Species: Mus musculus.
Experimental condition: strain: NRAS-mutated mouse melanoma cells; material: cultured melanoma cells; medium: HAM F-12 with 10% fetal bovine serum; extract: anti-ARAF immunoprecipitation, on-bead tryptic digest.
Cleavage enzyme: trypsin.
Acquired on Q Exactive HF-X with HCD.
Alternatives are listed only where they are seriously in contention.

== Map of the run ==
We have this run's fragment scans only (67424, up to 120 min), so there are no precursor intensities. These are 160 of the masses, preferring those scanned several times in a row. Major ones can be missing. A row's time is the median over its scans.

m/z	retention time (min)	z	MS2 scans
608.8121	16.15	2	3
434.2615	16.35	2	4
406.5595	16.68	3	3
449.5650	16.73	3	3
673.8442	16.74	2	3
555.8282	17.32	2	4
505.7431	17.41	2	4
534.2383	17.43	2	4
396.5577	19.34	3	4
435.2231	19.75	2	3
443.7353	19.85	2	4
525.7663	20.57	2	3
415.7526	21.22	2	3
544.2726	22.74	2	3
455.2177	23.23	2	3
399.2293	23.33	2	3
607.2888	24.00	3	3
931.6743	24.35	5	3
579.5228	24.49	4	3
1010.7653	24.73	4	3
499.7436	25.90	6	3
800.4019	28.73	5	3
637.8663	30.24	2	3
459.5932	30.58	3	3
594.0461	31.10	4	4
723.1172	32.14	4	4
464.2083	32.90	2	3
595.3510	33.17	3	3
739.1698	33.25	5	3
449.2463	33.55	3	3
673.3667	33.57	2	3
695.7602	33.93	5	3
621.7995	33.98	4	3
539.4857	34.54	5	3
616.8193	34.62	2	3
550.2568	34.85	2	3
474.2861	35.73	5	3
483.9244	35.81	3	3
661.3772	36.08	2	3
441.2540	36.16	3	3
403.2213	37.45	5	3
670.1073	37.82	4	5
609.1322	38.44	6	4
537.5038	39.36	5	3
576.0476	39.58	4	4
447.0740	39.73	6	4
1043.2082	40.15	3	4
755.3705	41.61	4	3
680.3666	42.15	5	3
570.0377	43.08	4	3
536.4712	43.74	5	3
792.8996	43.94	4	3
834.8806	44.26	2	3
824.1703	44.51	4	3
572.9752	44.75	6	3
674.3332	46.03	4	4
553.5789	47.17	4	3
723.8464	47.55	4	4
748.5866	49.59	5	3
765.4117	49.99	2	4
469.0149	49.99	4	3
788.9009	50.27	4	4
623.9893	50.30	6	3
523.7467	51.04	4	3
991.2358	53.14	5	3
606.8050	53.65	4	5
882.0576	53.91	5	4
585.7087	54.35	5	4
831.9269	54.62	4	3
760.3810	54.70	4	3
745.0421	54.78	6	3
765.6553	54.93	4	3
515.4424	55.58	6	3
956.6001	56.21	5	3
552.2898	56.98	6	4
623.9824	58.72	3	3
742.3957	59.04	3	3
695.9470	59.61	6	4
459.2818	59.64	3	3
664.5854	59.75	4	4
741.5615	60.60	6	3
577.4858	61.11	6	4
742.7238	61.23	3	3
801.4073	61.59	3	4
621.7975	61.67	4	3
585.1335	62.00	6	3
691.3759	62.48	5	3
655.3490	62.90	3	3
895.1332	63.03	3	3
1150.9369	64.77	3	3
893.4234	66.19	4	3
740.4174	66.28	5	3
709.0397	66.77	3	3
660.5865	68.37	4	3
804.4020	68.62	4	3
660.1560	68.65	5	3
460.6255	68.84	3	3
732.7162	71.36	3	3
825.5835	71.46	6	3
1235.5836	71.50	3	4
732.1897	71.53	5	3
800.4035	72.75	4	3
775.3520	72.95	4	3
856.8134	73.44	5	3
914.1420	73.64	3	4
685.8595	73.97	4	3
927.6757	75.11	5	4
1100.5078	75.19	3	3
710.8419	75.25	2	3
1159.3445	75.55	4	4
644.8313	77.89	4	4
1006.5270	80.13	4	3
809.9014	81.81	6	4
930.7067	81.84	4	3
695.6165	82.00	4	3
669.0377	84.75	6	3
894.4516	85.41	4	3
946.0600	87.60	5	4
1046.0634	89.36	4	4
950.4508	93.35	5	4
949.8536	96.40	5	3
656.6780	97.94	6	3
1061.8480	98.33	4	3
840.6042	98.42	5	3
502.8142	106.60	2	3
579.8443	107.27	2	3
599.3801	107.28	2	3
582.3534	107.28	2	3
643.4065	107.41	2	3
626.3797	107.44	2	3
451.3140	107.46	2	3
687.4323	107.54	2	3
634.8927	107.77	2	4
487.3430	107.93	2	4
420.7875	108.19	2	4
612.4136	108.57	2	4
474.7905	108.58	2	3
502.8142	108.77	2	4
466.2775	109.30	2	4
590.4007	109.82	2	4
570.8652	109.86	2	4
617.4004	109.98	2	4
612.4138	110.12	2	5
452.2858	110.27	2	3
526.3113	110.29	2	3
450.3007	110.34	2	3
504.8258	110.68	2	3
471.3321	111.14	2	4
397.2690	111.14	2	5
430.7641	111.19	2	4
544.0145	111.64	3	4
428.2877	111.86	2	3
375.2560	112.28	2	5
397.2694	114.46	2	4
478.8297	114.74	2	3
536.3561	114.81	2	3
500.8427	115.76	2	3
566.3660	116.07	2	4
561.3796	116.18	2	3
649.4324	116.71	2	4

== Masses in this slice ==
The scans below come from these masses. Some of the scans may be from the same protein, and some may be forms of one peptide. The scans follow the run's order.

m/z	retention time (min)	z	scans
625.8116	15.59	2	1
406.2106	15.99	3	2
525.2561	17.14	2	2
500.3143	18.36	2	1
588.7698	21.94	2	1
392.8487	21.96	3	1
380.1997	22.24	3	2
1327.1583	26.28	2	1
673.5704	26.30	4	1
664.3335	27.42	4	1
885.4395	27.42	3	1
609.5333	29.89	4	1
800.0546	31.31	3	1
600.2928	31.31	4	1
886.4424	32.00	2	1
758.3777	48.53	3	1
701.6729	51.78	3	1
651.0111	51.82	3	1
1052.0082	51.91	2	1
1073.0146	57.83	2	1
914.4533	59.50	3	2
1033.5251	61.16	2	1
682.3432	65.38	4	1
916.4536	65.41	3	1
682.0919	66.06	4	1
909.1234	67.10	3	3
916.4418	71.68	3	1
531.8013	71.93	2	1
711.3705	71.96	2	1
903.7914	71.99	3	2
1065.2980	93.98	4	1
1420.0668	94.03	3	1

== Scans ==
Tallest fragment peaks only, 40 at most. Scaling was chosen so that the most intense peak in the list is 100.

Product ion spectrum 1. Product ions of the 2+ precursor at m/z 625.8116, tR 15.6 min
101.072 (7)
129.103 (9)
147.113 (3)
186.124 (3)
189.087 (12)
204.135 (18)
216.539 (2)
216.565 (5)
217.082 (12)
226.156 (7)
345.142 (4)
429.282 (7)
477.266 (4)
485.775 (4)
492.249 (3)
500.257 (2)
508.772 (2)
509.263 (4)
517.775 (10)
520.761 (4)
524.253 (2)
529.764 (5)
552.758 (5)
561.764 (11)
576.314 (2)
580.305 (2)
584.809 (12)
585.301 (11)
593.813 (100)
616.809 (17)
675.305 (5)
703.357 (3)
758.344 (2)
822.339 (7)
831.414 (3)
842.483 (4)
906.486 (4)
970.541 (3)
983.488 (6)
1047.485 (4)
Interpretation: SEQSSRM(+15.99)PKGK 99%
Annotation: y1 = 147.113 | y2 = 204.135 | y4 = 429.282 | y5 = 576.314 | y8 = 906.486 | y9^2 = 517.775 | b2 = 217.082 | b3 = 345.142 | b6 = 675.305 | b7 = 822.339 | b9 = 1047.485 | b9^2 = 524.253 | b10^2 = 552.758 | y1-H2O = 129.103 | y2-H2O = 186.124 | y8-CH4SO = 842.483 | y9-CH4SO = 970.541 | y9-CH4SO^2 = 485.775 | y9-H2O^2 = 508.772 | y9-NH3^2 = 509.263 | b7-CH4SO = 758.344 | b9-CH4SO = 983.488 | a2 = 189.087 | precursor-CH4SO^2 = 593.813 | precursor-H2O^2 = 616.809 | immonium Q = 101.072

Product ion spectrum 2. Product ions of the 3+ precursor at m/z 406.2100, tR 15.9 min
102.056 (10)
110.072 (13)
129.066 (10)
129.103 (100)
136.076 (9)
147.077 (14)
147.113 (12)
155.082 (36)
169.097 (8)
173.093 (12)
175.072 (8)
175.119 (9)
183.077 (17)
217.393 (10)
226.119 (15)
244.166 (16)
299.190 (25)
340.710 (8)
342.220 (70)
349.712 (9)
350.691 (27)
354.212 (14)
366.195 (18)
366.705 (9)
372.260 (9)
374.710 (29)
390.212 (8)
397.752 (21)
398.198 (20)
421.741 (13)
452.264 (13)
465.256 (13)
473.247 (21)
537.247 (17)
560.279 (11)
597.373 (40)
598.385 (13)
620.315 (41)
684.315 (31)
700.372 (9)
Interpretation: EASSGSTPQKPK 99%
Annotation: y1 = 147.113 | y2 = 244.166 | y3 = 372.260 | y5 = 597.373 | y5^2 = 299.190 | y6^2 = 349.712 | y8^2 = 421.741 | y9^2 = 465.256 | y1-H2O = 129.103 | y6-H2O^2 = 340.710 | b2-H2O = 183.077 | a1 = 102.056 | a2 = 173.093 | internal PQK = 354.212

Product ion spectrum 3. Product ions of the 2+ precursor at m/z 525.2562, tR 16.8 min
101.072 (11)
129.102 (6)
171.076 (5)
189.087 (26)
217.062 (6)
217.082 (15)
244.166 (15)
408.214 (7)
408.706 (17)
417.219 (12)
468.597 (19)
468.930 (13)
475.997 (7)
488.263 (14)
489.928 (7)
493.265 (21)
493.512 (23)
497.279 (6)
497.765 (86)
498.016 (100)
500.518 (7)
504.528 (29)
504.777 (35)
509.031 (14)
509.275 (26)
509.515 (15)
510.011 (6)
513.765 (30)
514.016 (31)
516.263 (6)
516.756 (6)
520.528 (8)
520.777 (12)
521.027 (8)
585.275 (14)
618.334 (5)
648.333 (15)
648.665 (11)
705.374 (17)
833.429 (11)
Against scan 1, the neutral mass is about 201.11 Da lighter. Shared peaks include scan 1's b2. Moved by the same mass, divided by the ion's charge: that scan's y8 to 705.374 (y6 here), y9^2 to 417.219 (y7^2 here).
Interpretation: SEQSSRMPK 99%
Annotation: y2 = 244.166 | y5 = 618.334 | y6 = 705.374 | y7 = 833.429 | y7^2 = 417.219 | b2 = 217.082 | y1-H2O = 129.102 | y7-H2O^2 = 408.214 | y7-NH3^2 = 408.706 | a2 = 189.087 | immonium Q = 101.072

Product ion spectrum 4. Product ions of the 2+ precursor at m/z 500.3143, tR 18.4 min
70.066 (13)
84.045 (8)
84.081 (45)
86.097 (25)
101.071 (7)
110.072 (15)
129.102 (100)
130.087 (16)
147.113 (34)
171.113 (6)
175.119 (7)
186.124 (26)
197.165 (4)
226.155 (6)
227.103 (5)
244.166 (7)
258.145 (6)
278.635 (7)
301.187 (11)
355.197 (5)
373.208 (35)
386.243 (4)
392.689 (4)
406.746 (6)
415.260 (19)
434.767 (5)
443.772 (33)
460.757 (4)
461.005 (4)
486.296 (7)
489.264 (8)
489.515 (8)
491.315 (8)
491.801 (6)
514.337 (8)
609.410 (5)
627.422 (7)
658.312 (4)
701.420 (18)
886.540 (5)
Interpretation: LGKSKLPEK 99%
Annotation: y1 = 147.113 | y3 = 373.208 | y4 = 486.296 | y6 = 701.420 | y7^2 = 415.260 | y8 = 886.540 | y8^2 = 443.772 | b2 = 171.113 | b4 = 386.243 | b5 = 514.337 | b6 = 627.422 | y1-H2O = 129.102 | y1-NH3 = 130.087 | y2-H2O = 258.145 | y3-H2O = 355.197 | y7-NH3^2 = 406.746 | y8-H2O^2 = 434.767 | b6-H2O = 609.410 | precursor-H2O^2 = 491.315 | precursor-NH3^2 = 491.801 | internal GK = 186.124 | internal PE = 227.103 | immonium P = 70.066 | immonium E-H2O = 84.045 | immonium K-NH3 = 84.081 | immonium L/I = 86.097

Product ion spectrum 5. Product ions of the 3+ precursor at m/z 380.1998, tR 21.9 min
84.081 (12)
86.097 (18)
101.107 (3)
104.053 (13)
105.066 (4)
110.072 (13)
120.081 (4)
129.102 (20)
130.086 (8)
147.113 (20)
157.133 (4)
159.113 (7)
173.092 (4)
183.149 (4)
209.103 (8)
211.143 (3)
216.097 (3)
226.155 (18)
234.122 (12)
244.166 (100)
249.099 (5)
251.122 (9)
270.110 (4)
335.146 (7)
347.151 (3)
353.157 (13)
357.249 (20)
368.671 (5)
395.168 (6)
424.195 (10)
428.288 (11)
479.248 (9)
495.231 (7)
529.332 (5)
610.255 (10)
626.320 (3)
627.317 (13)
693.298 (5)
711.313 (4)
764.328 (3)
Interpretation: SQHAADTALPK 99%
Annotation: y1 = 147.113 | y2 = 244.166 | y3 = 357.249 | y4 = 428.288 | y5 = 529.332 | b2 = 216.097 | b3 = 353.157 | b4 = 424.195 | b5 = 495.231 | b6 = 610.255 | b7 = 711.313 | y1-H2O = 129.102 | y1-NH3 = 130.086 | y2-H2O = 226.155 | b3-H2O = 335.146 | b7-H2O = 693.298 | b7-H2O^2 = 347.151 | b8-H2O = 764.328 | internal TA = 173.092 | internal LP-CO = 183.149 | internal HA = 209.103 | internal LP = 211.143 | internal HAAD = 395.168 | immonium K-NH3 = 84.081 | immonium L/I = 86.097 | immonium K = 101.107 | immonium H = 110.072

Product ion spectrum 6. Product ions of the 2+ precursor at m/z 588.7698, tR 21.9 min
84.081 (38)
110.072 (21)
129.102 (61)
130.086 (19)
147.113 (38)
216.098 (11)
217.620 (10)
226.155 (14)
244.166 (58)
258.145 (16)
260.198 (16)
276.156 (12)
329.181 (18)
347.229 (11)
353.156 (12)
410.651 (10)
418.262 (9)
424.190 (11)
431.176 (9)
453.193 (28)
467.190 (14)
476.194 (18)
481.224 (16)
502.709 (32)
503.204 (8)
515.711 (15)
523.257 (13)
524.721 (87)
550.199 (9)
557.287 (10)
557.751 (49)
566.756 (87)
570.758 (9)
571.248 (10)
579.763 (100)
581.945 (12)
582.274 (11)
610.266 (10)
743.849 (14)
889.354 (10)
Relative to scan 5, the neutral mass is about 37.95 Da heavier. Shared peaks include scan 5's b2, b3, b4, y1 and y2.
Interpretation: SQHAADTALPK with a calcium ion in place of two protons (+37.947 Da) (unlocalised) 90%
Annotation: y1 = 147.113 | y2 = 244.166 | y9^2 = 481.224 | b2 = 216.098 | b3 = 353.156 | b4 = 424.190 | b8^2 = 410.651 | b9^2 = 467.190 | y1-H2O = 129.102 | y1-NH3 = 130.086 | y2-H2O = 226.155 | precursor-H2O^2 = 579.763 | immonium K-NH3 = 84.081 | immonium H = 110.072

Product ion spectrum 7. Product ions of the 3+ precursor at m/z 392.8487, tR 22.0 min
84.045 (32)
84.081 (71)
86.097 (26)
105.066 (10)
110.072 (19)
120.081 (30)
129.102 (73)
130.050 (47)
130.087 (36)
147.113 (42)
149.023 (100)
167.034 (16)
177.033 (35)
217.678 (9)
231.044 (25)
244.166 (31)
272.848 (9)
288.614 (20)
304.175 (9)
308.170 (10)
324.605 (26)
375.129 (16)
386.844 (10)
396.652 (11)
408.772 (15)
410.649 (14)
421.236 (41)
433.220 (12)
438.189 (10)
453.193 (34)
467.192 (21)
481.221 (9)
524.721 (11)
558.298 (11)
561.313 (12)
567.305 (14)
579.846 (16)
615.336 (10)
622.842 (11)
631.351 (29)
The same neutral mass as scan 6, in a different charge state and at about the same time. Recurring here: scan 6's b8^2, b9^2, y1, y2 and y9^2.
Interpretation: SQHAADTALPK + a calcium ion in place of two protons (+37.947 Da) (site open) 90%
Annotation: y1 = 147.113 | y2 = 244.166 | y9^2 = 481.221 | b6^2 = 324.605 | b7^2 = 375.129 | b8^2 = 410.649 | b9^2 = 467.192 | y1-H2O = 129.102 | y1-NH3 = 130.087 | precursor-H2O^3 = 386.844 | immonium Q-NH3 = 84.045 | immonium K-NH3 = 84.081 | immonium L/I = 86.097 | immonium H = 110.072

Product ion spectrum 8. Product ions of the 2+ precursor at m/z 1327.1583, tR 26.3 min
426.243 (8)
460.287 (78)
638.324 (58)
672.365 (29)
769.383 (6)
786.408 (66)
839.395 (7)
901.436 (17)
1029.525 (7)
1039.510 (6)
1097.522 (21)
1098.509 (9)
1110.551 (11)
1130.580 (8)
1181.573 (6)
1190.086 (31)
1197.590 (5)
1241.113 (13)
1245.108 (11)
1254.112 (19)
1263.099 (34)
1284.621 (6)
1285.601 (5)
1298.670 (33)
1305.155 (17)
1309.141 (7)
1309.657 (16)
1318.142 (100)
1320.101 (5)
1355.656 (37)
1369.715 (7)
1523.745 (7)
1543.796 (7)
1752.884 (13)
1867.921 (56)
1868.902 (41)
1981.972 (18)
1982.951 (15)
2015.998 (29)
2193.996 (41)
Interpretation: ATPRPDSNSLASSAPATKDNPDGKQK 99%
Annotation: y4 = 460.287 | y6 = 672.365 | y7 = 786.408 | y8 = 901.436 | y9 = 1029.525 | y10 = 1130.580 | y12 = 1298.670 | y13 = 1369.715 | y15 = 1543.796 | y20 = 2015.998 | y24^2 = 1241.113 | b4 = 426.243 | b6 = 638.324 | b8 = 839.395 | b10 = 1039.510 | b11 = 1110.551 | b12 = 1197.590 | b13 = 1284.621 | b14 = 1355.656 | b16 = 1523.745 | b18 = 1752.884 | b19 = 1867.921 | b20 = 1981.972 | b22^2 = 1097.522 | b24^2 = 1190.086 | b25^2 = 1254.112 | y7-NH3 = 769.383 | b24-NH3^2 = 1181.573 | b25-H2O^2 = 1245.108 | precursor-H2O^2 = 1318.142

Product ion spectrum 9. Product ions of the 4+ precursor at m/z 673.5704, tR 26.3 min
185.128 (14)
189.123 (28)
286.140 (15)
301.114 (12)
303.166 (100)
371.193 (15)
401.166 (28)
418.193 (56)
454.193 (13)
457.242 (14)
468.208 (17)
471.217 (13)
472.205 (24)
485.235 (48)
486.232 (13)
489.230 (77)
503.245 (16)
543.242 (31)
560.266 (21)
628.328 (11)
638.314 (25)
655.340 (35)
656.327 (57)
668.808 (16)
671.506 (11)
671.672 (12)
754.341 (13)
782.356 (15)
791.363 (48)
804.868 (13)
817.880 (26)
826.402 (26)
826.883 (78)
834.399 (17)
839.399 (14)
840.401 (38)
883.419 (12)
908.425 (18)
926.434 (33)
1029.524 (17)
Interpretation: ATPRPDSNSLASSAPATKDNPDGKQK plus a calcium ion in place of two protons (+37.947 Da), site not determined 40%
Annotation: y12^2 = 668.808 | y15^2 = 791.363 | y16^2 = 826.883 | y17^2 = 883.419 | y24^3 = 840.401 | b6 = 638.314 | b8 = 839.399 | b9 = 926.434 | y6-NH3 = 655.340 | y15-H2O^2 = 782.356 | y16-H2O^2 = 817.880 | b9-H2O = 908.425

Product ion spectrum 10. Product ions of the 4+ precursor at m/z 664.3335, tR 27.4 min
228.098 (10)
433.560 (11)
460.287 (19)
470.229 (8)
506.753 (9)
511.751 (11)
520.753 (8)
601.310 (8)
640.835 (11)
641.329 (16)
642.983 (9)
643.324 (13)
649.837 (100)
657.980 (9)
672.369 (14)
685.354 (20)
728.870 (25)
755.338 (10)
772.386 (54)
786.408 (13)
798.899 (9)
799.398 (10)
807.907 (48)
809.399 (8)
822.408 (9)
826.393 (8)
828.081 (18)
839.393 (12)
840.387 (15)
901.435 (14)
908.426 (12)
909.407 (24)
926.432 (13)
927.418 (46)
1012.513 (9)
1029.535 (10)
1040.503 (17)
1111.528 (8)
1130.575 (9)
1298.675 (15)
Against scan 8, this peptide measures about 1.00 Da heavier. Recurring here: that scan's y4, y6, y7, y8, y9, y10 and y12. Moved by the same mass: scan 8's b8 to 840.387, b10 to 1040.503, b11 to 1111.528.
Interpretation: ATPRPDSN(+0.98)SLASSAPATKDNPDGKQK 85%
Annotation: y4 = 460.287 | y6 = 672.369 | y7 = 786.408 | y8 = 901.435 | y9 = 1029.535 | y10 = 1130.575 | y11^2 = 601.310 | y12 = 1298.675 | y12^2 = 649.837 | y12^3 = 433.560 | y13^2 = 685.354 | y14^2 = 728.870 | y15^2 = 772.386 | y16^2 = 807.907 | y24^3 = 828.081 | b8 = 840.387 | b9 = 927.418 | b10 = 1040.503 | b10^2 = 520.753 | b11 = 1111.528 | y9-NH3 = 1012.513 | y9-NH3^2 = 506.753 | y12-H2O^2 = 640.835 | y12-NH3^2 = 641.329 | y16-H2O^2 = 798.899 | y16-NH3^2 = 799.398 | b9-H2O = 909.407 | b10-H2O^2 = 511.751 | b19-NH3^2 = 926.432

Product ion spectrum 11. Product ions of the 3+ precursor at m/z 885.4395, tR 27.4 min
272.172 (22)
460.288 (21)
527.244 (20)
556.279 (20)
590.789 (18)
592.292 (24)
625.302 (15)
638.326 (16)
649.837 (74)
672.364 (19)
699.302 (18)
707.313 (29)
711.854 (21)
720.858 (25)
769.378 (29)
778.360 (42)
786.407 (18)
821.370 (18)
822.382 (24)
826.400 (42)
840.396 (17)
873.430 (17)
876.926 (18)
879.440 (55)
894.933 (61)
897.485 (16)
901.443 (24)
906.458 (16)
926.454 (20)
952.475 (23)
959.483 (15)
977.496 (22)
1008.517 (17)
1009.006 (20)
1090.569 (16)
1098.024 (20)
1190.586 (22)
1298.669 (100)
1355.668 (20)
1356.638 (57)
Same neutral mass as scan 10, at another charge and at about the same time. The peaks in common include that scan's b8, y4, y6, y7, y8, y12 and y12^2.
Interpretation: ATPRPDSN(+0.98)SLASSAPATKDNPDGKQK 85%
Annotation: y4 = 460.288 | y6 = 672.364 | y7 = 786.407 | y8 = 901.443 | y12 = 1298.669 | y12^2 = 649.837 | y20^2 = 1009.006 | b6 = 638.326 | b8 = 840.396 | b11^2 = 556.279 | b14 = 1356.638 | b22^2 = 1098.024 | b24^2 = 1190.586 | y7-NH3 = 769.378 | b8-H2O = 822.382 | b12-H2O^2 = 590.789 | b19-NH3^2 = 926.454 | precursor-H2O^3 = 879.440

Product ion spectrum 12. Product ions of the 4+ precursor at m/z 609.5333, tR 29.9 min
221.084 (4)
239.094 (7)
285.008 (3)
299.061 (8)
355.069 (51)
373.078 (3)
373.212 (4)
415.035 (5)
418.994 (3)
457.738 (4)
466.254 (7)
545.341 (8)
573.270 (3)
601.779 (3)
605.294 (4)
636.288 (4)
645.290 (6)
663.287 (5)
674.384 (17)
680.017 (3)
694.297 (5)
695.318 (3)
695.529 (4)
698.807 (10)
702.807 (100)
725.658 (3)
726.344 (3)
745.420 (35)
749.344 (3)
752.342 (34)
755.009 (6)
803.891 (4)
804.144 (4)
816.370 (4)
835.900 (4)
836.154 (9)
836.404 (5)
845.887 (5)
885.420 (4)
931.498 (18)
Interpretation: ATPRPDSNSLASSAPATKDNPDGK, carrying a calcium ion in place of two protons (+37.947 Da) at an undetermined site 30%
Annotation: y13^2 = 663.287 | y14^2 = 698.807 | y22^3 = 755.009 | b17-H2O^2 = 803.891

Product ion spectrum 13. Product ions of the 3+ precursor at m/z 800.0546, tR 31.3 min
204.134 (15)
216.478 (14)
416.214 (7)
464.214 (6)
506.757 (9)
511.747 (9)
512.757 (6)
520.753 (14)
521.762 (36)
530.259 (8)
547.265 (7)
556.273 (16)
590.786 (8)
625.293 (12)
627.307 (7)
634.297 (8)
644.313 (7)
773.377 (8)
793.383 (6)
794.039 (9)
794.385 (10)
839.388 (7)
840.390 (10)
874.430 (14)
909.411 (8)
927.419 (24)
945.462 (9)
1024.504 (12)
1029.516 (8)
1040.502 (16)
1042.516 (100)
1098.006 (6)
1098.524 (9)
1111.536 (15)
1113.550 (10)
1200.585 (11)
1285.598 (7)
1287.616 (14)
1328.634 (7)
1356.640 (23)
Relative to scan 11, the neutral mass is about 256.15 Da lighter. Recurring here: that scan's b8, b11^2, b14 and b22^2. Moved by the same mass, divided by the ion's charge: scan 11's y4 to 204.134 (y2 here), y6 to 416.214 (y4 here), y7 to 530.259 (y5 here), y12 to 1042.516 (y10 here), y12^2 to 521.762 (y10^2 here).
Interpretation: ATPRPDSN(+0.98)SLASSAPATKDNPDGK 85%
Annotation: y2 = 204.134 | y4 = 416.214 | y5 = 530.259 | y7 = 773.377 | y8 = 874.430 | y9 = 945.462 | y10 = 1042.516 | y10^2 = 521.762 | y11 = 1113.550 | y12 = 1200.585 | y13 = 1287.616 | y13^2 = 644.313 | b8 = 840.390 | b9 = 927.419 | b9^2 = 464.214 | b10 = 1040.502 | b10^2 = 520.753 | b11 = 1111.536 | b11^2 = 556.273 | b13 = 1285.598 | b14 = 1356.640 | b22^2 = 1098.006 | y10-H2O = 1024.504 | y10-H2O^2 = 512.757 | b9-H2O = 909.411 | b10-H2O^2 = 511.747 | b11-H2O^2 = 547.265 | b12-H2O^2 = 590.786 | b13-H2O^2 = 634.297 | precursor-NH3^3 = 794.385 | internal PATKDN = 627.307

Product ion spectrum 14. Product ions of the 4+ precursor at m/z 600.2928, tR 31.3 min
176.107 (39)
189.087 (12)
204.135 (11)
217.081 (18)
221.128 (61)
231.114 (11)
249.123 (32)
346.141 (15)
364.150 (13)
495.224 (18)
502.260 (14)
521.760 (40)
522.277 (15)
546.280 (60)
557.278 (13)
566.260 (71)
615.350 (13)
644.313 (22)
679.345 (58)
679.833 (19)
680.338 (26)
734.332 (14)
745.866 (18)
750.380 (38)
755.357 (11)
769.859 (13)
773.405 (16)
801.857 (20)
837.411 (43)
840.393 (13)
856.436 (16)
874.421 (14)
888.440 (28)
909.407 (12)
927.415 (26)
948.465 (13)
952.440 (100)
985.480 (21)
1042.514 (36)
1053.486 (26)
The same neutral mass as scan 13, at another charge and at about the same time. Recurring here: scan 13's b8, b9, y2, y8, y10, y10^2 and y13^2.
Interpretation: ATPRPDSN(+0.98)SLASSAPATKDNPDGK 85%
Annotation: y2 = 204.135 | y8 = 874.421 | y10 = 1042.514 | y10^2 = 521.760 | y11^2 = 557.278 | y13^2 = 644.313 | y14^2 = 679.833 | y17^2 = 837.411 | b8 = 840.393 | b9 = 927.415 | y7-H2O = 755.357 | b9-H2O = 909.407 | y14^2 isotope = 680.338

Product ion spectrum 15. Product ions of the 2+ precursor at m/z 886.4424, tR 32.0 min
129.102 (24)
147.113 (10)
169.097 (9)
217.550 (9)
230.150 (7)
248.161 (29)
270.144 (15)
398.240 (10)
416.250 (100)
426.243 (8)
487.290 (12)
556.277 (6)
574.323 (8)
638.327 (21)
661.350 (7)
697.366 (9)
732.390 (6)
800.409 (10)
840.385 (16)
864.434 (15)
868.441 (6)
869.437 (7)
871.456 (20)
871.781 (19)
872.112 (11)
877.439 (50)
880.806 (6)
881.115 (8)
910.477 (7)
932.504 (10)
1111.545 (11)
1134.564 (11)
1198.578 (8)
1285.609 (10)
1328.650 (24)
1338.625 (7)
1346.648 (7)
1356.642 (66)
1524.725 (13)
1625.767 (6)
Against scan 13, the neutral mass is about 626.27 Da lighter. Recurring here: that scan's b8, b11, b11^2, b13 and b14. Moved by the same mass: that scan's y8 to 248.161 (y2 here), y10 to 416.250 (y4 here), y11 to 487.290 (y5 here), y12 to 574.323 (y6 here), y13 to 661.350 (y7 here).
Interpretation: ATPRPDSN(+0.98)SLASSAPATK 98%
Annotation: y1 = 147.113 | y2 = 248.161 | y4 = 416.250 | y5 = 487.290 | y6 = 574.323 | y7 = 661.350 | y8 = 732.390 | y10 = 932.504 | y12 = 1134.564 | y14 = 1346.648 | y16^2 = 800.409 | b3 = 270.144 | b4 = 426.243 | b6 = 638.327 | b8 = 840.385 | b11 = 1111.545 | b11^2 = 556.277 | b12 = 1198.578 | b13 = 1285.609 | b14 = 1356.642 | b16 = 1524.725 | b17 = 1625.767 | y1-H2O = 129.102 | y2-H2O = 230.150 | y4-H2O = 398.240 | y14-H2O = 1328.650 | b14-H2O = 1338.625 | precursor-H2O^2 = 877.439 | internal AP = 169.097

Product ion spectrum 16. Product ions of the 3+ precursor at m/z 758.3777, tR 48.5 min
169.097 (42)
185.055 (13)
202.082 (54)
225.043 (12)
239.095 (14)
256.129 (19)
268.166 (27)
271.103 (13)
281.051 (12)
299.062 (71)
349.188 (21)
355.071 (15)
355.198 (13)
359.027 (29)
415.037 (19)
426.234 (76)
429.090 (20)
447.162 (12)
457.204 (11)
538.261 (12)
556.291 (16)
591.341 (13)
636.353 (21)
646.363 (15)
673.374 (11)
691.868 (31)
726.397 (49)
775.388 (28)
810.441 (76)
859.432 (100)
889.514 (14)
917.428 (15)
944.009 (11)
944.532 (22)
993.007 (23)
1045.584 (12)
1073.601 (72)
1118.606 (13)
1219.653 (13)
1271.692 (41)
Interpretation: NSSPAVPAPT(+79.97)PEGVQAVNTTKK 90%
Annotation: y5 = 591.341 | y8 = 889.514 | y10 = 1045.584 | y12 = 1271.692 | y12^2 = 636.353 | y14^2 = 775.388 | y16^2 = 859.432 | y19^2 = 993.007 | b2 = 202.082 | b5 = 457.204 | y14-H3PO4^2 = 726.397 | y16-H3PO4^2 = 810.441 | y19-H3PO4^2 = 944.009 | b2-NH3 = 185.055 | b3-H2O = 271.103 | b6-H2O = 538.261 | internal PA = 169.097 | internal SPA = 256.129 | internal PAV = 268.166 | internal SPAV = 355.198 | internal PAPT(+79.97) = 447.162

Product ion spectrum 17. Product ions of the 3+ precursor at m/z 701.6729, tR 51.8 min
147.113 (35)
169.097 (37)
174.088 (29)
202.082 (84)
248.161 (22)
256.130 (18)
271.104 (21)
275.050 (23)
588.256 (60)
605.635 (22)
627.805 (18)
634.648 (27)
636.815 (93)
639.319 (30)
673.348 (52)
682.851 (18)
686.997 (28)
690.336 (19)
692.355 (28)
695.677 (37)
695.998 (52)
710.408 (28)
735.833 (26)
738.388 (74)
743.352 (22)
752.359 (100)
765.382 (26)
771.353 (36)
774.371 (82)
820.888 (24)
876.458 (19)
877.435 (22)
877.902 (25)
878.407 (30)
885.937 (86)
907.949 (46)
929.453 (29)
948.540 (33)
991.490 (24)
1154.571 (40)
Interpretation: NSSPAVPAPTPEGVQAVNTTK, carrying a calcium ion in place of two protons (+37.947 Da) at an undetermined site 40%
Annotation: y1 = 147.113 | y2 = 248.161 | y13^2 = 690.336 | y15^2 = 774.371 | y18^2 = 907.949 | y18^3 = 605.635 | y19^3 = 634.648 | b2 = 202.082 | b3-H2O = 271.104 | a2 = 174.088 | precursor-H2O^3 = 695.677 | precursor-NH3^3 = 695.998 | internal SPA = 256.130

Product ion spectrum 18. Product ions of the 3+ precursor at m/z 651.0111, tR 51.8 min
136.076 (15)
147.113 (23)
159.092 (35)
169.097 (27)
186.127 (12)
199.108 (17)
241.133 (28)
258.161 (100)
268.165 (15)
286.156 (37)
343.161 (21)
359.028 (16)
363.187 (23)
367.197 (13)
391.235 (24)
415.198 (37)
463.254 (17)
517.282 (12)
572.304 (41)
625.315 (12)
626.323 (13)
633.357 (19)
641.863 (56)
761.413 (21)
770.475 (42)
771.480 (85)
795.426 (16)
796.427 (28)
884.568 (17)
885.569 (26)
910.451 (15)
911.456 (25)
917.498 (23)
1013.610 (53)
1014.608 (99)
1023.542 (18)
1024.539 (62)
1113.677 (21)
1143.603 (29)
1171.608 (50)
Interpretation: SSPAVPAPTPEGVQAVNTTK 90%
Annotation: y1 = 147.113 | y4 = 463.254 | y6 = 633.357 | y7 = 761.413 | y9 = 917.498 | y11 = 1143.603 | y11^2 = 572.304 | b4 = 343.161 | y16-NH3^2 = 796.427

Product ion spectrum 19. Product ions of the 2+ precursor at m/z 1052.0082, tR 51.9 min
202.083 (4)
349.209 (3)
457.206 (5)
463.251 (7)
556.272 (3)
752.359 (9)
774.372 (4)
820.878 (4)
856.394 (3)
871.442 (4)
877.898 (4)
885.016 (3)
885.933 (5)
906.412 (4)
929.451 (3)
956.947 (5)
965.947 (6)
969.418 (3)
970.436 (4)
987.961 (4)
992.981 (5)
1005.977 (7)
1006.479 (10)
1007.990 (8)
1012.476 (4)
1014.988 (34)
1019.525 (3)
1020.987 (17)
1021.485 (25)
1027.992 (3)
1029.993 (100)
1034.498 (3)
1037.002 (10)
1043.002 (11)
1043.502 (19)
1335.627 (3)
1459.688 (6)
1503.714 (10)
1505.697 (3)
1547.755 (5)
Interpretation: NSSPAVPAPTPEGVQAVNTTK and a potassium ion in place of a proton (+37.956 Da), position not fixed by the fragments 40%
Annotation: y3 = 349.209 | y4 = 463.251 | y15 = 1547.755 | y15^2 = 774.372 | b2 = 202.083 | b5 = 457.206 | b6 = 556.272 | b11 = 1019.525 | precursor-H2O^2 = 1043.002 | precursor-NH3^2 = 1043.502

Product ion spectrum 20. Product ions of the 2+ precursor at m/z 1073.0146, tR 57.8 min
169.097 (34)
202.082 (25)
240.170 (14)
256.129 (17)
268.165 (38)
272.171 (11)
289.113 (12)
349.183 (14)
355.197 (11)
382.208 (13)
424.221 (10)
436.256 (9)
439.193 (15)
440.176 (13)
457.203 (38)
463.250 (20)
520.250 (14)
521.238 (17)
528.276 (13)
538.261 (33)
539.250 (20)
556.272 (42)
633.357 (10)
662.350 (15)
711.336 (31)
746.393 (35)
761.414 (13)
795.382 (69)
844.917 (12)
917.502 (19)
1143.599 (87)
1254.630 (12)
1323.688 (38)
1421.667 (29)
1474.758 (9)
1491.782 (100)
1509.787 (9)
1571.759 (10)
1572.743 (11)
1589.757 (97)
Against scan 16, the neutral mass is about 128.10 Da lighter. Shared peaks include scan 16's b2 and b5. Moved by the same mass, divided by the ion's charge: scan 16's y5 to 463.250 (y4 here), y8 to 761.414 (y7 here), y10 to 917.502 (y9 here), y12 to 1143.599 (y11 here), y14^2 to 711.336 (y13^2 here).
Interpretation: NSSPAVPAPT(+79.97)PEGVQAVNTTK 99%
Annotation: y4 = 463.250 | y6 = 633.357 | y7 = 761.414 | y9 = 917.502 | y11 = 1143.599 | y13 = 1421.667 | y13^2 = 711.336 | y15 = 1589.757 | y15^2 = 795.382 | y16^2 = 844.917 | b2 = 202.082 | b3 = 289.113 | b5 = 457.203 | b6 = 556.272 | y13-H3PO4 = 1323.688 | y13-H3PO4^2 = 662.350 | y15-H3PO4 = 1491.782 | y15-H3PO4^2 = 746.393 | b5-H2O = 439.193 | b5-NH3 = 440.176 | b6-H2O = 538.261 | b6-NH3 = 539.250 | a6 = 528.276 | internal PA = 169.097 | internal SPA = 256.129 | internal PAV = 268.165 | internal SPAV = 355.197 | internal PAVPA = 436.256

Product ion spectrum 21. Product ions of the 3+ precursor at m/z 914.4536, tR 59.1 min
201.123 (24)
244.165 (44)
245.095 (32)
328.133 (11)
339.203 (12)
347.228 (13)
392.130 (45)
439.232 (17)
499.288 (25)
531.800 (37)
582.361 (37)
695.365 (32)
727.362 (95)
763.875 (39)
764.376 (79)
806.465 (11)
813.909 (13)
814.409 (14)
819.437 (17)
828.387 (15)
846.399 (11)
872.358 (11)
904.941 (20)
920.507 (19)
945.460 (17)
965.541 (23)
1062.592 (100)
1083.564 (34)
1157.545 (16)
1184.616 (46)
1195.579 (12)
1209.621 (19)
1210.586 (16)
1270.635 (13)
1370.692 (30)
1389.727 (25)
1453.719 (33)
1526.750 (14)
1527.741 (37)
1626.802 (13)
Interpretation: AAASAQTSSAVETLPM(+15.99)M(+15.99)PPQSAPIQPK 90%
Annotation: y2 = 244.165 | y5 = 582.361 | y9 = 965.541 | y10 = 1062.592 | y10^2 = 531.800 | y11 = 1209.621 | y13 = 1453.719 | y13^2 = 727.362 | b10 = 846.399 | b11 = 945.460 | y13-CH4SO = 1389.727 | y13-CH4SO^2 = 695.365 | b10-H2O = 828.387 | b13-H2O = 1157.545 | b14-H2O = 1270.635 | internal PM(+15.99) = 245.095 | internal PIQ = 339.203 | internal PM(+15.99)M(+15.99) = 392.130
Probably mixed in: TVAGGAWTYNTTSAVTVK, 2+, precursor 913.97. Ions: b2 = 201.123 | y3 = 347.228 | y8 = 806.465 | y9 = 920.507 | y10 = 1083.564 | y11 = 1184.616 | y12 = 1370.692 | y16 = 1626.802

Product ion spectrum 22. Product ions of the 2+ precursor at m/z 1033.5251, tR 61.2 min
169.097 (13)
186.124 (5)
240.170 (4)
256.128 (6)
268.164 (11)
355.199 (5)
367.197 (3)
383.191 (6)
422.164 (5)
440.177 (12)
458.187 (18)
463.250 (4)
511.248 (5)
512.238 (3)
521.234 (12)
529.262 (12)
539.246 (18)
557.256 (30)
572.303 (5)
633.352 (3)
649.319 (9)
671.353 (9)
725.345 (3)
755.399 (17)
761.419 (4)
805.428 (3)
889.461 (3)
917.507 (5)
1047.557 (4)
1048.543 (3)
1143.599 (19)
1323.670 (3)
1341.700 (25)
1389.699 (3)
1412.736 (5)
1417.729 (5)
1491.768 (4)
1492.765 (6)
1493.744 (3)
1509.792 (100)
Against scan 20, the neutral mass is about 78.98 Da lighter. Recurring here: that scan's y4, y6, y7, y9 and y11.
Interpretation: N(+0.98)SSPAVPAPTPEGVQAVNTTK 85%
Annotation: y4 = 463.250 | y6 = 633.352 | y7 = 761.419 | y9 = 917.507 | y11 = 1143.599 | y11^2 = 572.303 | y13 = 1341.700 | y13^2 = 671.353 | y14 = 1412.736 | y15 = 1509.792 | y15^2 = 755.399 | b5 = 458.187 | b6 = 557.256 | b8 = 725.345 | y15-H2O = 1491.768 | y15-NH3 = 1492.765 | b5-H2O = 440.177 | b6-H2O = 539.246 | a6 = 529.262 | internal PA = 169.097 | internal SPA = 256.128 | internal PAV = 268.164 | internal SPAV = 355.199 | internal PAPT = 367.197 | internal PEGV = 383.191 | internal PEGVQ = 511.248

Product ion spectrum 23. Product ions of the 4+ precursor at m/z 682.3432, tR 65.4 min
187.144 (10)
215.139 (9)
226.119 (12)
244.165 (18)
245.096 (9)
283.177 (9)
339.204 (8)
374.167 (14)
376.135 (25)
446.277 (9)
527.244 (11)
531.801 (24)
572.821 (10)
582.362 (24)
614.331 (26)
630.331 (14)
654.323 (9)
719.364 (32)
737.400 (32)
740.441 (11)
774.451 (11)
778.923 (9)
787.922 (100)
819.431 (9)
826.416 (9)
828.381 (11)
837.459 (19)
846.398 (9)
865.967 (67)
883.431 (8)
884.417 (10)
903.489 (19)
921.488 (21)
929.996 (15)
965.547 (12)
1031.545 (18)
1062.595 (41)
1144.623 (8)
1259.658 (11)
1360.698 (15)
Interpretation: AAASAQTSSAVETLPM(+15.99)MPPQSAPIQPK as its M+1 isotope 45%; or AAASAQTSSAVETLPMM(+15.99)PPQSAPIQPK as its M+1 isotope 40%
Annotation for the leading candidate: y2 = 244.165 | y5 = 582.362 | y7 = 740.441 | y9 = 965.547 | y10 = 1062.595 | y10^2 = 531.801 | y13^2 = 719.364 | b10 = 846.398 | b10-H2O = 828.381 | internal PIQ = 339.204 | internal PM(+15.99)M = 376.135

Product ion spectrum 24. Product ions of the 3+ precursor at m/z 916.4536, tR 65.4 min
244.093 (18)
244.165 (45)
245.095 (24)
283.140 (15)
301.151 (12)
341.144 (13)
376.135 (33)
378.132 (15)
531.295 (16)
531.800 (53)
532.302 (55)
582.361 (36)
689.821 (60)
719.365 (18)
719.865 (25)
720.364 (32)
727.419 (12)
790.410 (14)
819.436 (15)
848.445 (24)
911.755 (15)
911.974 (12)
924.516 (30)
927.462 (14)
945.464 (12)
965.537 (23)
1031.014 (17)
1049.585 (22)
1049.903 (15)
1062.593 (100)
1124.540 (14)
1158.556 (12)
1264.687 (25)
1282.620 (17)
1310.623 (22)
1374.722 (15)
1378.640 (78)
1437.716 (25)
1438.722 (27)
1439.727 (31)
Interpretation: AAASAQTSSAVETLPM(+15.99)MPPQSAPIQPK with a sodium ion in place of a proton (+21.982 Da); the site is not settled 20%; or AAASAQTSSAVETLPMM(+15.99)PPQSAPIQPK plus a sodium ion in place of a proton (+21.982 Da), site not determined 15%
Annotation for the leading candidate: y2 = 244.165 | y5 = 582.361 | y9 = 965.537 | y10 = 1062.593 | y10^2 = 531.800 | y13 = 1437.716 | y13^2 = 719.365 | b4 = 301.151 | b11 = 945.464 | b14 = 1310.623 | b4-H2O = 283.140 | a14 = 1282.620 | internal PM(+15.99)M = 376.135 | y10^2 isotope = 532.302 | y13^2 isotope = 719.865 | y13^2 2nd isotope = 720.364 | y13 isotope = 1438.722 | y13 2nd isotope = 1439.727

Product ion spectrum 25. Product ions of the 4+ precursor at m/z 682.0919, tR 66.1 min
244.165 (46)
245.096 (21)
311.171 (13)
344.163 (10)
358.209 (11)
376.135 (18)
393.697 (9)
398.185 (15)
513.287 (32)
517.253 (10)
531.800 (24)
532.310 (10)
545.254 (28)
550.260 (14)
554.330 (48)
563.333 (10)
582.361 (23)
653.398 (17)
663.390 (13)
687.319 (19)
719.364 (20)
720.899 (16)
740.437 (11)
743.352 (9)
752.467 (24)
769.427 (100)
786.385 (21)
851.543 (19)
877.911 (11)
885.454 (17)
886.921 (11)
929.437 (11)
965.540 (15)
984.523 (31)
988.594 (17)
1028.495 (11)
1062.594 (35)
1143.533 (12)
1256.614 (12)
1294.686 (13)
Interpretation: AAASAQTSSAVETLPM(+15.99)MPPQSAPIQPK 45%; or AAASAQTSSAVETLPMM(+15.99)PPQSAPIQPK 45%
Annotation for the leading candidate: y2 = 244.165 | y5 = 582.361 | y6 = 653.398 | y9 = 965.540 | y10 = 1062.594 | y10^2 = 531.800 | y13^2 = 719.364 | y24^2 = 1256.614 | internal PM(+15.99)M = 376.135
Probably mixed in: IM(+15.99)HFPTWVDLKGEDSVPDTVHHVVVPVNPK, 5+, precursor 682.55. Ions: y3 = 358.209 | b3 = 398.185 | b4 = 545.254 | y5 = 554.330 | b6 = 743.352 | y7 = 752.467 | b7 = 929.437 | y9 = 988.594 | b8 = 1028.495 | b9 = 1143.533

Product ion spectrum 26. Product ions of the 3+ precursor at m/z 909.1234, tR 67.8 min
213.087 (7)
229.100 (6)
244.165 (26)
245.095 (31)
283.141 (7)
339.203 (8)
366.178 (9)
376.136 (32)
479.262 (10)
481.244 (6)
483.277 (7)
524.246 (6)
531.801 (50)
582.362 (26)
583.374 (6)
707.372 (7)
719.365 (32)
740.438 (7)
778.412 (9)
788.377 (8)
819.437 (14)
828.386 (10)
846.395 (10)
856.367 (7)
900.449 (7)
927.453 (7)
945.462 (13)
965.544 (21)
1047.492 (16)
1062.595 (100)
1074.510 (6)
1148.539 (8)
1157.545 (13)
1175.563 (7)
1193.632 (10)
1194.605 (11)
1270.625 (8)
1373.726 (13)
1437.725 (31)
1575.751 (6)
Relative to scan 21, this peptide measures about 15.99 Da lighter. Shared peaks include that scan's b10, b11, y2, y5, y9, y10 and y10^2. Moved by the same mass, divided by the ion's charge: scan 21's y11 to 1193.632, y13 to 1437.725, y13^2 to 719.365.
Interpretation: AAASAQTSSAVETLPM(+15.99)MPPQSAPIQPK 85%
Annotation: y2 = 244.165 | y5 = 582.362 | y7 = 740.438 | y9 = 965.544 | y9^2 = 483.277 | y10 = 1062.595 | y10^2 = 531.801 | y11 = 1193.632 | y13 = 1437.725 | y13^2 = 719.365 | b10 = 846.395 | b11 = 945.462 | b12 = 1074.510 | b13 = 1175.563 | y13-CH4SO = 1373.726 | b4-H2O = 283.141 | b10-H2O = 828.386 | b11-H2O = 927.453 | b13-H2O = 1157.545 | b14-H2O = 1270.625 | internal MP = 229.100 | internal PM(+15.99) = 245.095 | internal PIQ = 339.203 | internal PM(+15.99)M = 376.136 | internal PPQSA = 481.244

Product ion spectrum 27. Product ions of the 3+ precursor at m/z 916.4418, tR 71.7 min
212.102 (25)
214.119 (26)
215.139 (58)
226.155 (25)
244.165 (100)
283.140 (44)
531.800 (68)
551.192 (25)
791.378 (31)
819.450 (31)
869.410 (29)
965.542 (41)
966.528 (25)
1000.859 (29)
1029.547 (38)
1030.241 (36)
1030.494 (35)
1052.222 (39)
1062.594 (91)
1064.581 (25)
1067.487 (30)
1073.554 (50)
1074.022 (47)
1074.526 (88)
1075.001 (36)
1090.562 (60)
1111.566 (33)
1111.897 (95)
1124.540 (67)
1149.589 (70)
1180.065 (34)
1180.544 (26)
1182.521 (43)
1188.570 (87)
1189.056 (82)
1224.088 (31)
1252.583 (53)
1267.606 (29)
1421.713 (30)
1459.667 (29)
Interpretation: AAASAQTSSAVETLPMMPPQSAPIQPK + a calcium ion in place of two protons (+37.947 Da) (site open) 40%
Annotation: y2 = 244.165 | y9 = 965.542 | y10 = 1062.594 | y10^2 = 531.800 | y13 = 1421.713 | y19^2 = 1030.494 | y20^2 = 1074.022 | y21^2 = 1124.540 | y22^2 = 1188.570 | y23^2 = 1224.088 | y24^2 = 1267.606 | b3 = 214.119 | y2-H2O = 226.155 | y22-NH3^2 = 1180.065 | b4-H2O = 283.140 | y20^2 isotope = 1074.526

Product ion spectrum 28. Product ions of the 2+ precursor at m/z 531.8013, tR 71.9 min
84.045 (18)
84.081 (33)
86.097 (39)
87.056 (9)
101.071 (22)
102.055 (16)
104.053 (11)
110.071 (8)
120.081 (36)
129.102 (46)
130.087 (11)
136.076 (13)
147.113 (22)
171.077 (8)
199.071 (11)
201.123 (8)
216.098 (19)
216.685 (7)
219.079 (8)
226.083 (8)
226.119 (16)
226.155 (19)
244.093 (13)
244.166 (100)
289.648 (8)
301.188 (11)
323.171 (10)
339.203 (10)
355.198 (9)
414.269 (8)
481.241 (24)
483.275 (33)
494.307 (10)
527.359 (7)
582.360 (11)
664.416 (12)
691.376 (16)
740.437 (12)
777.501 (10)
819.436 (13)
Against scan 26, this peptide measures about 1662.76 Da lighter. Shared peaks include scan 26's y2, y5, y7 and y9^2.
Interpretation: PPQSAPIQPK 99%
Annotation: y1 = 147.113 | y2 = 244.166 | y5 = 582.360 | y7 = 740.437 | y9^2 = 483.275 | b3 = 323.171 | b5 = 481.241 | b7 = 691.376 | b8 = 819.436 | y1-H2O = 129.102 | y1-NH3 = 130.087 | y2-H2O = 226.155 | y3-NH3 = 355.198 | internal QS = 216.098 | internal PQ = 226.119 | internal PIQ = 339.203 | immonium Q-NH3 = 84.045 | immonium K-NH3 = 84.081 | immonium L/I = 86.097 | immonium Q = 101.071

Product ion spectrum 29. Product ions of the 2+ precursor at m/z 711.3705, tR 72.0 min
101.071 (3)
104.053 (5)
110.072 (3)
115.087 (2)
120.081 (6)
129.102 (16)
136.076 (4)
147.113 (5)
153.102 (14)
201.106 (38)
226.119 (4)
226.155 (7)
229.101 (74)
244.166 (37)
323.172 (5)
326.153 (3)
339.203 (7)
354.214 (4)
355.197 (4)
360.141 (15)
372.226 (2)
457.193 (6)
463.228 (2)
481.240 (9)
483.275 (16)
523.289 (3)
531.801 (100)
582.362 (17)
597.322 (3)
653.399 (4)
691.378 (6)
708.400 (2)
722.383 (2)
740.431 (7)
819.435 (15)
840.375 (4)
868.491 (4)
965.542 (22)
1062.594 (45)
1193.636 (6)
Against scan 28, the neutral mass is about 359.14 Da heavier. Recurring here: that scan's y1, y2, y5, y7 and y9^2. Shifted by that mass: scan 28's b5 to 840.375 (b8 here).
Interpretation: PMMPPQSAPIQPK 99%
Annotation: y1 = 147.113 | y2 = 244.166 | y3 = 372.226 | y5 = 582.362 | y6 = 653.399 | y7 = 740.431 | y8 = 868.491 | y9 = 965.542 | y9^2 = 483.275 | y10 = 1062.594 | y10^2 = 531.801 | y11 = 1193.636 | y11^2 = 597.322 | b2 = 229.101 | b3 = 360.141 | b4 = 457.193 | b8 = 840.375 | y1-H2O = 129.102 | y2-H2O = 226.155 | y3-H2O = 354.214 | y3-NH3 = 355.197 | y10-NH3^2 = 523.289 | a2 = 201.106 | internal PQ = 226.119 | internal PPQ = 323.172 | internal MPP = 326.153 | internal PIQ = 339.203 | internal PPQSA = 481.240 | immonium Q = 101.071 | immonium M = 104.053

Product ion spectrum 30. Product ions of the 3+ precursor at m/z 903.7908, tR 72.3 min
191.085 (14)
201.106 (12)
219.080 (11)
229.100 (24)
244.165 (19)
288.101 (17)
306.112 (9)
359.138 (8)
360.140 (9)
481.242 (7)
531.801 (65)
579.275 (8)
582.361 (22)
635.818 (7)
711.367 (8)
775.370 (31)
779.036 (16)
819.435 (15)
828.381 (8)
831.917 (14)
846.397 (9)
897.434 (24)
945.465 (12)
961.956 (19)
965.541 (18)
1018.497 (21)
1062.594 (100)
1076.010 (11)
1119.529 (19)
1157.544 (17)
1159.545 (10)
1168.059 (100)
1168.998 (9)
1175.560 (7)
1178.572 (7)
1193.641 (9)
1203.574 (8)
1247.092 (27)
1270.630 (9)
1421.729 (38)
Compared with scan 26, this peptide measures about 16.00 Da lighter. Shared peaks include that scan's b11, b13, y2, y5, y9, y10, y10^2 and y11. Moved by the same mass, divided by the ion's charge: that scan's y13 to 1421.729, y13^2 to 711.367.
Interpretation: AAASAQTSSAVETLPMMPPQSAPIQPK 90%
Annotation: y2 = 244.165 | y5 = 582.361 | y9 = 965.541 | y10 = 1062.594 | y10^2 = 531.801 | y11 = 1193.641 | y13 = 1421.729 | y13^2 = 711.367 | b10 = 846.397 | b11 = 945.465 | b13 = 1175.560 | b10-H2O = 828.381 | b13-H2O = 1157.544 | b14-H2O = 1270.630 | internal PM-CO = 201.106 | internal PM = 229.100 | internal PMM = 360.140 | internal PPQSA = 481.242

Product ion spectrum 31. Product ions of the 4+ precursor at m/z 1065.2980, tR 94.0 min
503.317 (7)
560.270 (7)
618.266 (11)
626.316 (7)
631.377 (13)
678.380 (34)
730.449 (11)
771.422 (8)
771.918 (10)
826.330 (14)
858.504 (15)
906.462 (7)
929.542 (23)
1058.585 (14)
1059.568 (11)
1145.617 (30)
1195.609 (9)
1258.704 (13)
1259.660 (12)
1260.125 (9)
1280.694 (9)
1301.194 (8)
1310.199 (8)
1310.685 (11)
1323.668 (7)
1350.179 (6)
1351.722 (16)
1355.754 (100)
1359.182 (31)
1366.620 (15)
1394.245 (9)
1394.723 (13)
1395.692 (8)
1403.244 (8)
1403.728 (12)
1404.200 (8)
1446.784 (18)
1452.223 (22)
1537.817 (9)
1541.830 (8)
Interpretation: KSTSSS(+79.97)PAPTQTLPNSITQRLLEQAWPLSEAQVQASVVK 50%; or KSTSS(+79.97)SPAPTQTLPNSITQRLLEQAWPLSEAQVQASVVK 15%; or KSTS(+79.97)SSPAPTQTLPNSITQRLLEQAWPLSEAQVQASVVK 10%; or KS(+79.97)TSSSPAPTQTLPNSITQRLLEQAWPLSEAQVQASVVK 10%
Annotation for the leading candidate: y5 = 503.317 | y6 = 631.377 | y7 = 730.449 | y8 = 858.504 | y9 = 929.542 | y10 = 1058.585 | y11 = 1145.617 | y12 = 1258.704 | y13 = 1355.754 | y13^2 = 678.380 | y14 = 1541.830 | y14^2 = 771.422 | y26^2 = 1446.784 | b8 = 826.330 | b13 = 1366.620 | b24^2 = 1323.668 | b25^2 = 1359.182 | b25^3 = 906.462 | b26^2 = 1452.223 | b6-H3PO4 = 560.270 | b12-H2O^2 = 618.266 | b25-H3PO4^2 = 1310.199 | b25-H2O^2 = 1350.179 | b26-H3PO4^2 = 1403.244 | internal PLSEAQ = 626.316 | y14^2 isotope = 771.918

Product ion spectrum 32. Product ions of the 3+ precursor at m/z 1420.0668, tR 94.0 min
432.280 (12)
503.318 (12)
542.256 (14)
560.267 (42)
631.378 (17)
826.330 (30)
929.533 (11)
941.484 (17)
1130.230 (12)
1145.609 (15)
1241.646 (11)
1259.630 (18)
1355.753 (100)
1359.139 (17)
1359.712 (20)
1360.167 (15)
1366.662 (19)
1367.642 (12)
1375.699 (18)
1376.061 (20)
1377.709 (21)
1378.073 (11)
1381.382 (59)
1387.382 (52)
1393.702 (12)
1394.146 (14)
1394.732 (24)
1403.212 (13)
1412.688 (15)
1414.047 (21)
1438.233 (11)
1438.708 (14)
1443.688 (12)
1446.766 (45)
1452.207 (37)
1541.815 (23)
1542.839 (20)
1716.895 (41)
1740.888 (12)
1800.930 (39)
Interpretation: KSTSSS(+79.97)PAPTQTLPNSITQRLLEQAWPLSEAQVQASVVK 45%; or KSTS(+79.97)SSPAPTQTLPNSITQRLLEQAWPLSEAQVQASVVK 15%; or KS(+79.97)TSSSPAPTQTLPNSITQRLLEQAWPLSEAQVQASVVK 15%; or KSTSS(+79.97)SPAPTQTLPNSITQRLLEQAWPLSEAQVQASVVK 10%
Annotation for the leading candidate: y4 = 432.280 | y5 = 503.318 | y6 = 631.378 | y9 = 929.533 | y11 = 1145.609 | y13 = 1355.753 | y14 = 1541.815 | y16 = 1740.888 | y26^2 = 1446.766 | y31^2 = 1716.895 | y33^2 = 1800.930 | b8 = 826.330 | b23^2 = 1259.630 | b26^2 = 1452.207 | y12-NH3 = 1241.646 | y26-NH3^2 = 1438.233 | b6-H3PO4 = 560.267 | b26-H3PO4^2 = 1403.212 | b26-NH3^2 = 1443.688 | precursor-H3PO4^3 = 1387.382 | precursor-H2O^3 = 1414.047

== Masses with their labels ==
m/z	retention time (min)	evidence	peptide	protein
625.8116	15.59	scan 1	SEQSSRM(+15.99)PKGK	Tcof1
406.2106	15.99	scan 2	EASSGSTPQKPK	Tcof1
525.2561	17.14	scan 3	SEQSSRMPK	Tcof1
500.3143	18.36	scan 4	LGKSKLPEK	Tcof1
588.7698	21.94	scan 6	SQHAADTALPK, carrying a calcium ion in place of two protons (+37.947 Da) at an undetermined site	Tcof1
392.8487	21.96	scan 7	SQHAADTALPK and a calcium ion in place of two protons (+37.947 Da), position not fixed by the fragments	Tcof1
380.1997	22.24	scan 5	SQHAADTALPK	Tcof1
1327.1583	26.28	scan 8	ATPRPDSNSLASSAPATKDNPDGKQK	Tcof1
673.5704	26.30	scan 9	ATPRPDSNSLASSAPATKDNPDGKQK + a calcium ion in place of two protons (+37.947 Da) (site open) (only a guess)	Tcof1, if the peptide is right
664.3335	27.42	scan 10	ATPRPDSN(+0.98)SLASSAPATKDNPDGKQK	Tcof1
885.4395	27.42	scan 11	ATPRPDSN(+0.98)SLASSAPATKDNPDGKQK	Tcof1
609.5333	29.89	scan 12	ATPRPDSNSLASSAPATKDNPDGK, carrying a calcium ion in place of two protons (+37.947 Da) at an undetermined site (only a guess)	Tcof1, if the peptide is right
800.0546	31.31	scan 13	ATPRPDSN(+0.98)SLASSAPATKDNPDGK	Tcof1
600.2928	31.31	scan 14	ATPRPDSN(+0.98)SLASSAPATKDNPDGK	Tcof1
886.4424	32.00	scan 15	ATPRPDSN(+0.98)SLASSAPATK	Tcof1
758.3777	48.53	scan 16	NSSPAVPAPT(+79.97)PEGVQAVNTTKK	Tcof1
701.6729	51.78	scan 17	NSSPAVPAPTPEGVQAVNTTK and a calcium ion in place of two protons (+37.947 Da), position not fixed by the fragments (only a guess)	Tcof1, if the peptide is right
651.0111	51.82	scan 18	SSPAVPAPTPEGVQAVNTTK	Tcof1
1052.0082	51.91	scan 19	NSSPAVPAPTPEGVQAVNTTK and a potassium ion in place of a proton (+37.956 Da), position not fixed by the fragments (only a guess)	Tcof1, if the peptide is right
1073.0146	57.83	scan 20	NSSPAVPAPT(+79.97)PEGVQAVNTTK	Tcof1
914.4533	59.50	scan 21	AAASAQTSSAVETLPM(+15.99)M(+15.99)PPQSAPIQPK	Tcof1
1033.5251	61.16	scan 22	N(+0.98)SSPAVPAPTPEGVQAVNTTK	Tcof1
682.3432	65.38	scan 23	AAASAQTSSAVETLPM(+15.99)MPPQSAPIQPK as its M+1 isotope (site uncertain)	Tcof1
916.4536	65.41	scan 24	AAASAQTSSAVETLPM(+15.99)MPPQSAPIQPK plus a sodium ion in place of a proton (+21.982 Da), site not determined (only a guess)	Tcof1, if the peptide is right
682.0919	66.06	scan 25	AAASAQTSSAVETLPM(+15.99)MPPQSAPIQPK (site uncertain)	Tcof1
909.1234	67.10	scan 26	AAASAQTSSAVETLPM(+15.99)MPPQSAPIQPK	Tcof1
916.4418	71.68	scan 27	AAASAQTSSAVETLPMMPPQSAPIQPK, carrying a calcium ion in place of two protons (+37.947 Da) at an undetermined site (only a guess)	Tcof1, if the peptide is right
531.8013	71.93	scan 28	PPQSAPIQPK	Tcof1
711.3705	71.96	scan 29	PMMPPQSAPIQPK	Tcof1
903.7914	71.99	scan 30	AAASAQTSSAVETLPMMPPQSAPIQPK	Tcof1
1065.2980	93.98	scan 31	KSTSSS(+79.97)PAPTQTLPNSITQRLLEQAWPLSEAQVQASVVK (site uncertain)	Tcof1
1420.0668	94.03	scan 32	KSTSSS(+79.97)PAPTQTLPNSITQRLLEQAWPLSEAQVQASVVK (site uncertain)	Tcof1

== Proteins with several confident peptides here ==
- Scans 1, 2, 3, 4, 5, 6, 7, 8, 10, 11, 13, 14, 15, 16, 18, 20, 21, 22, 23, 25, 26, 28, 29, 30, 31 and 32: 15 peptides of Treacle protein (Tcof1, O08784). These scans cover residues 851-872, 923-933, 937-963, 968-976, 1065-1090, 1093-1103, 1108-1119 and 1123-1161 of its 1320 residues. Scans 9, 12, 17, 19, 24 and 27 may belong here too.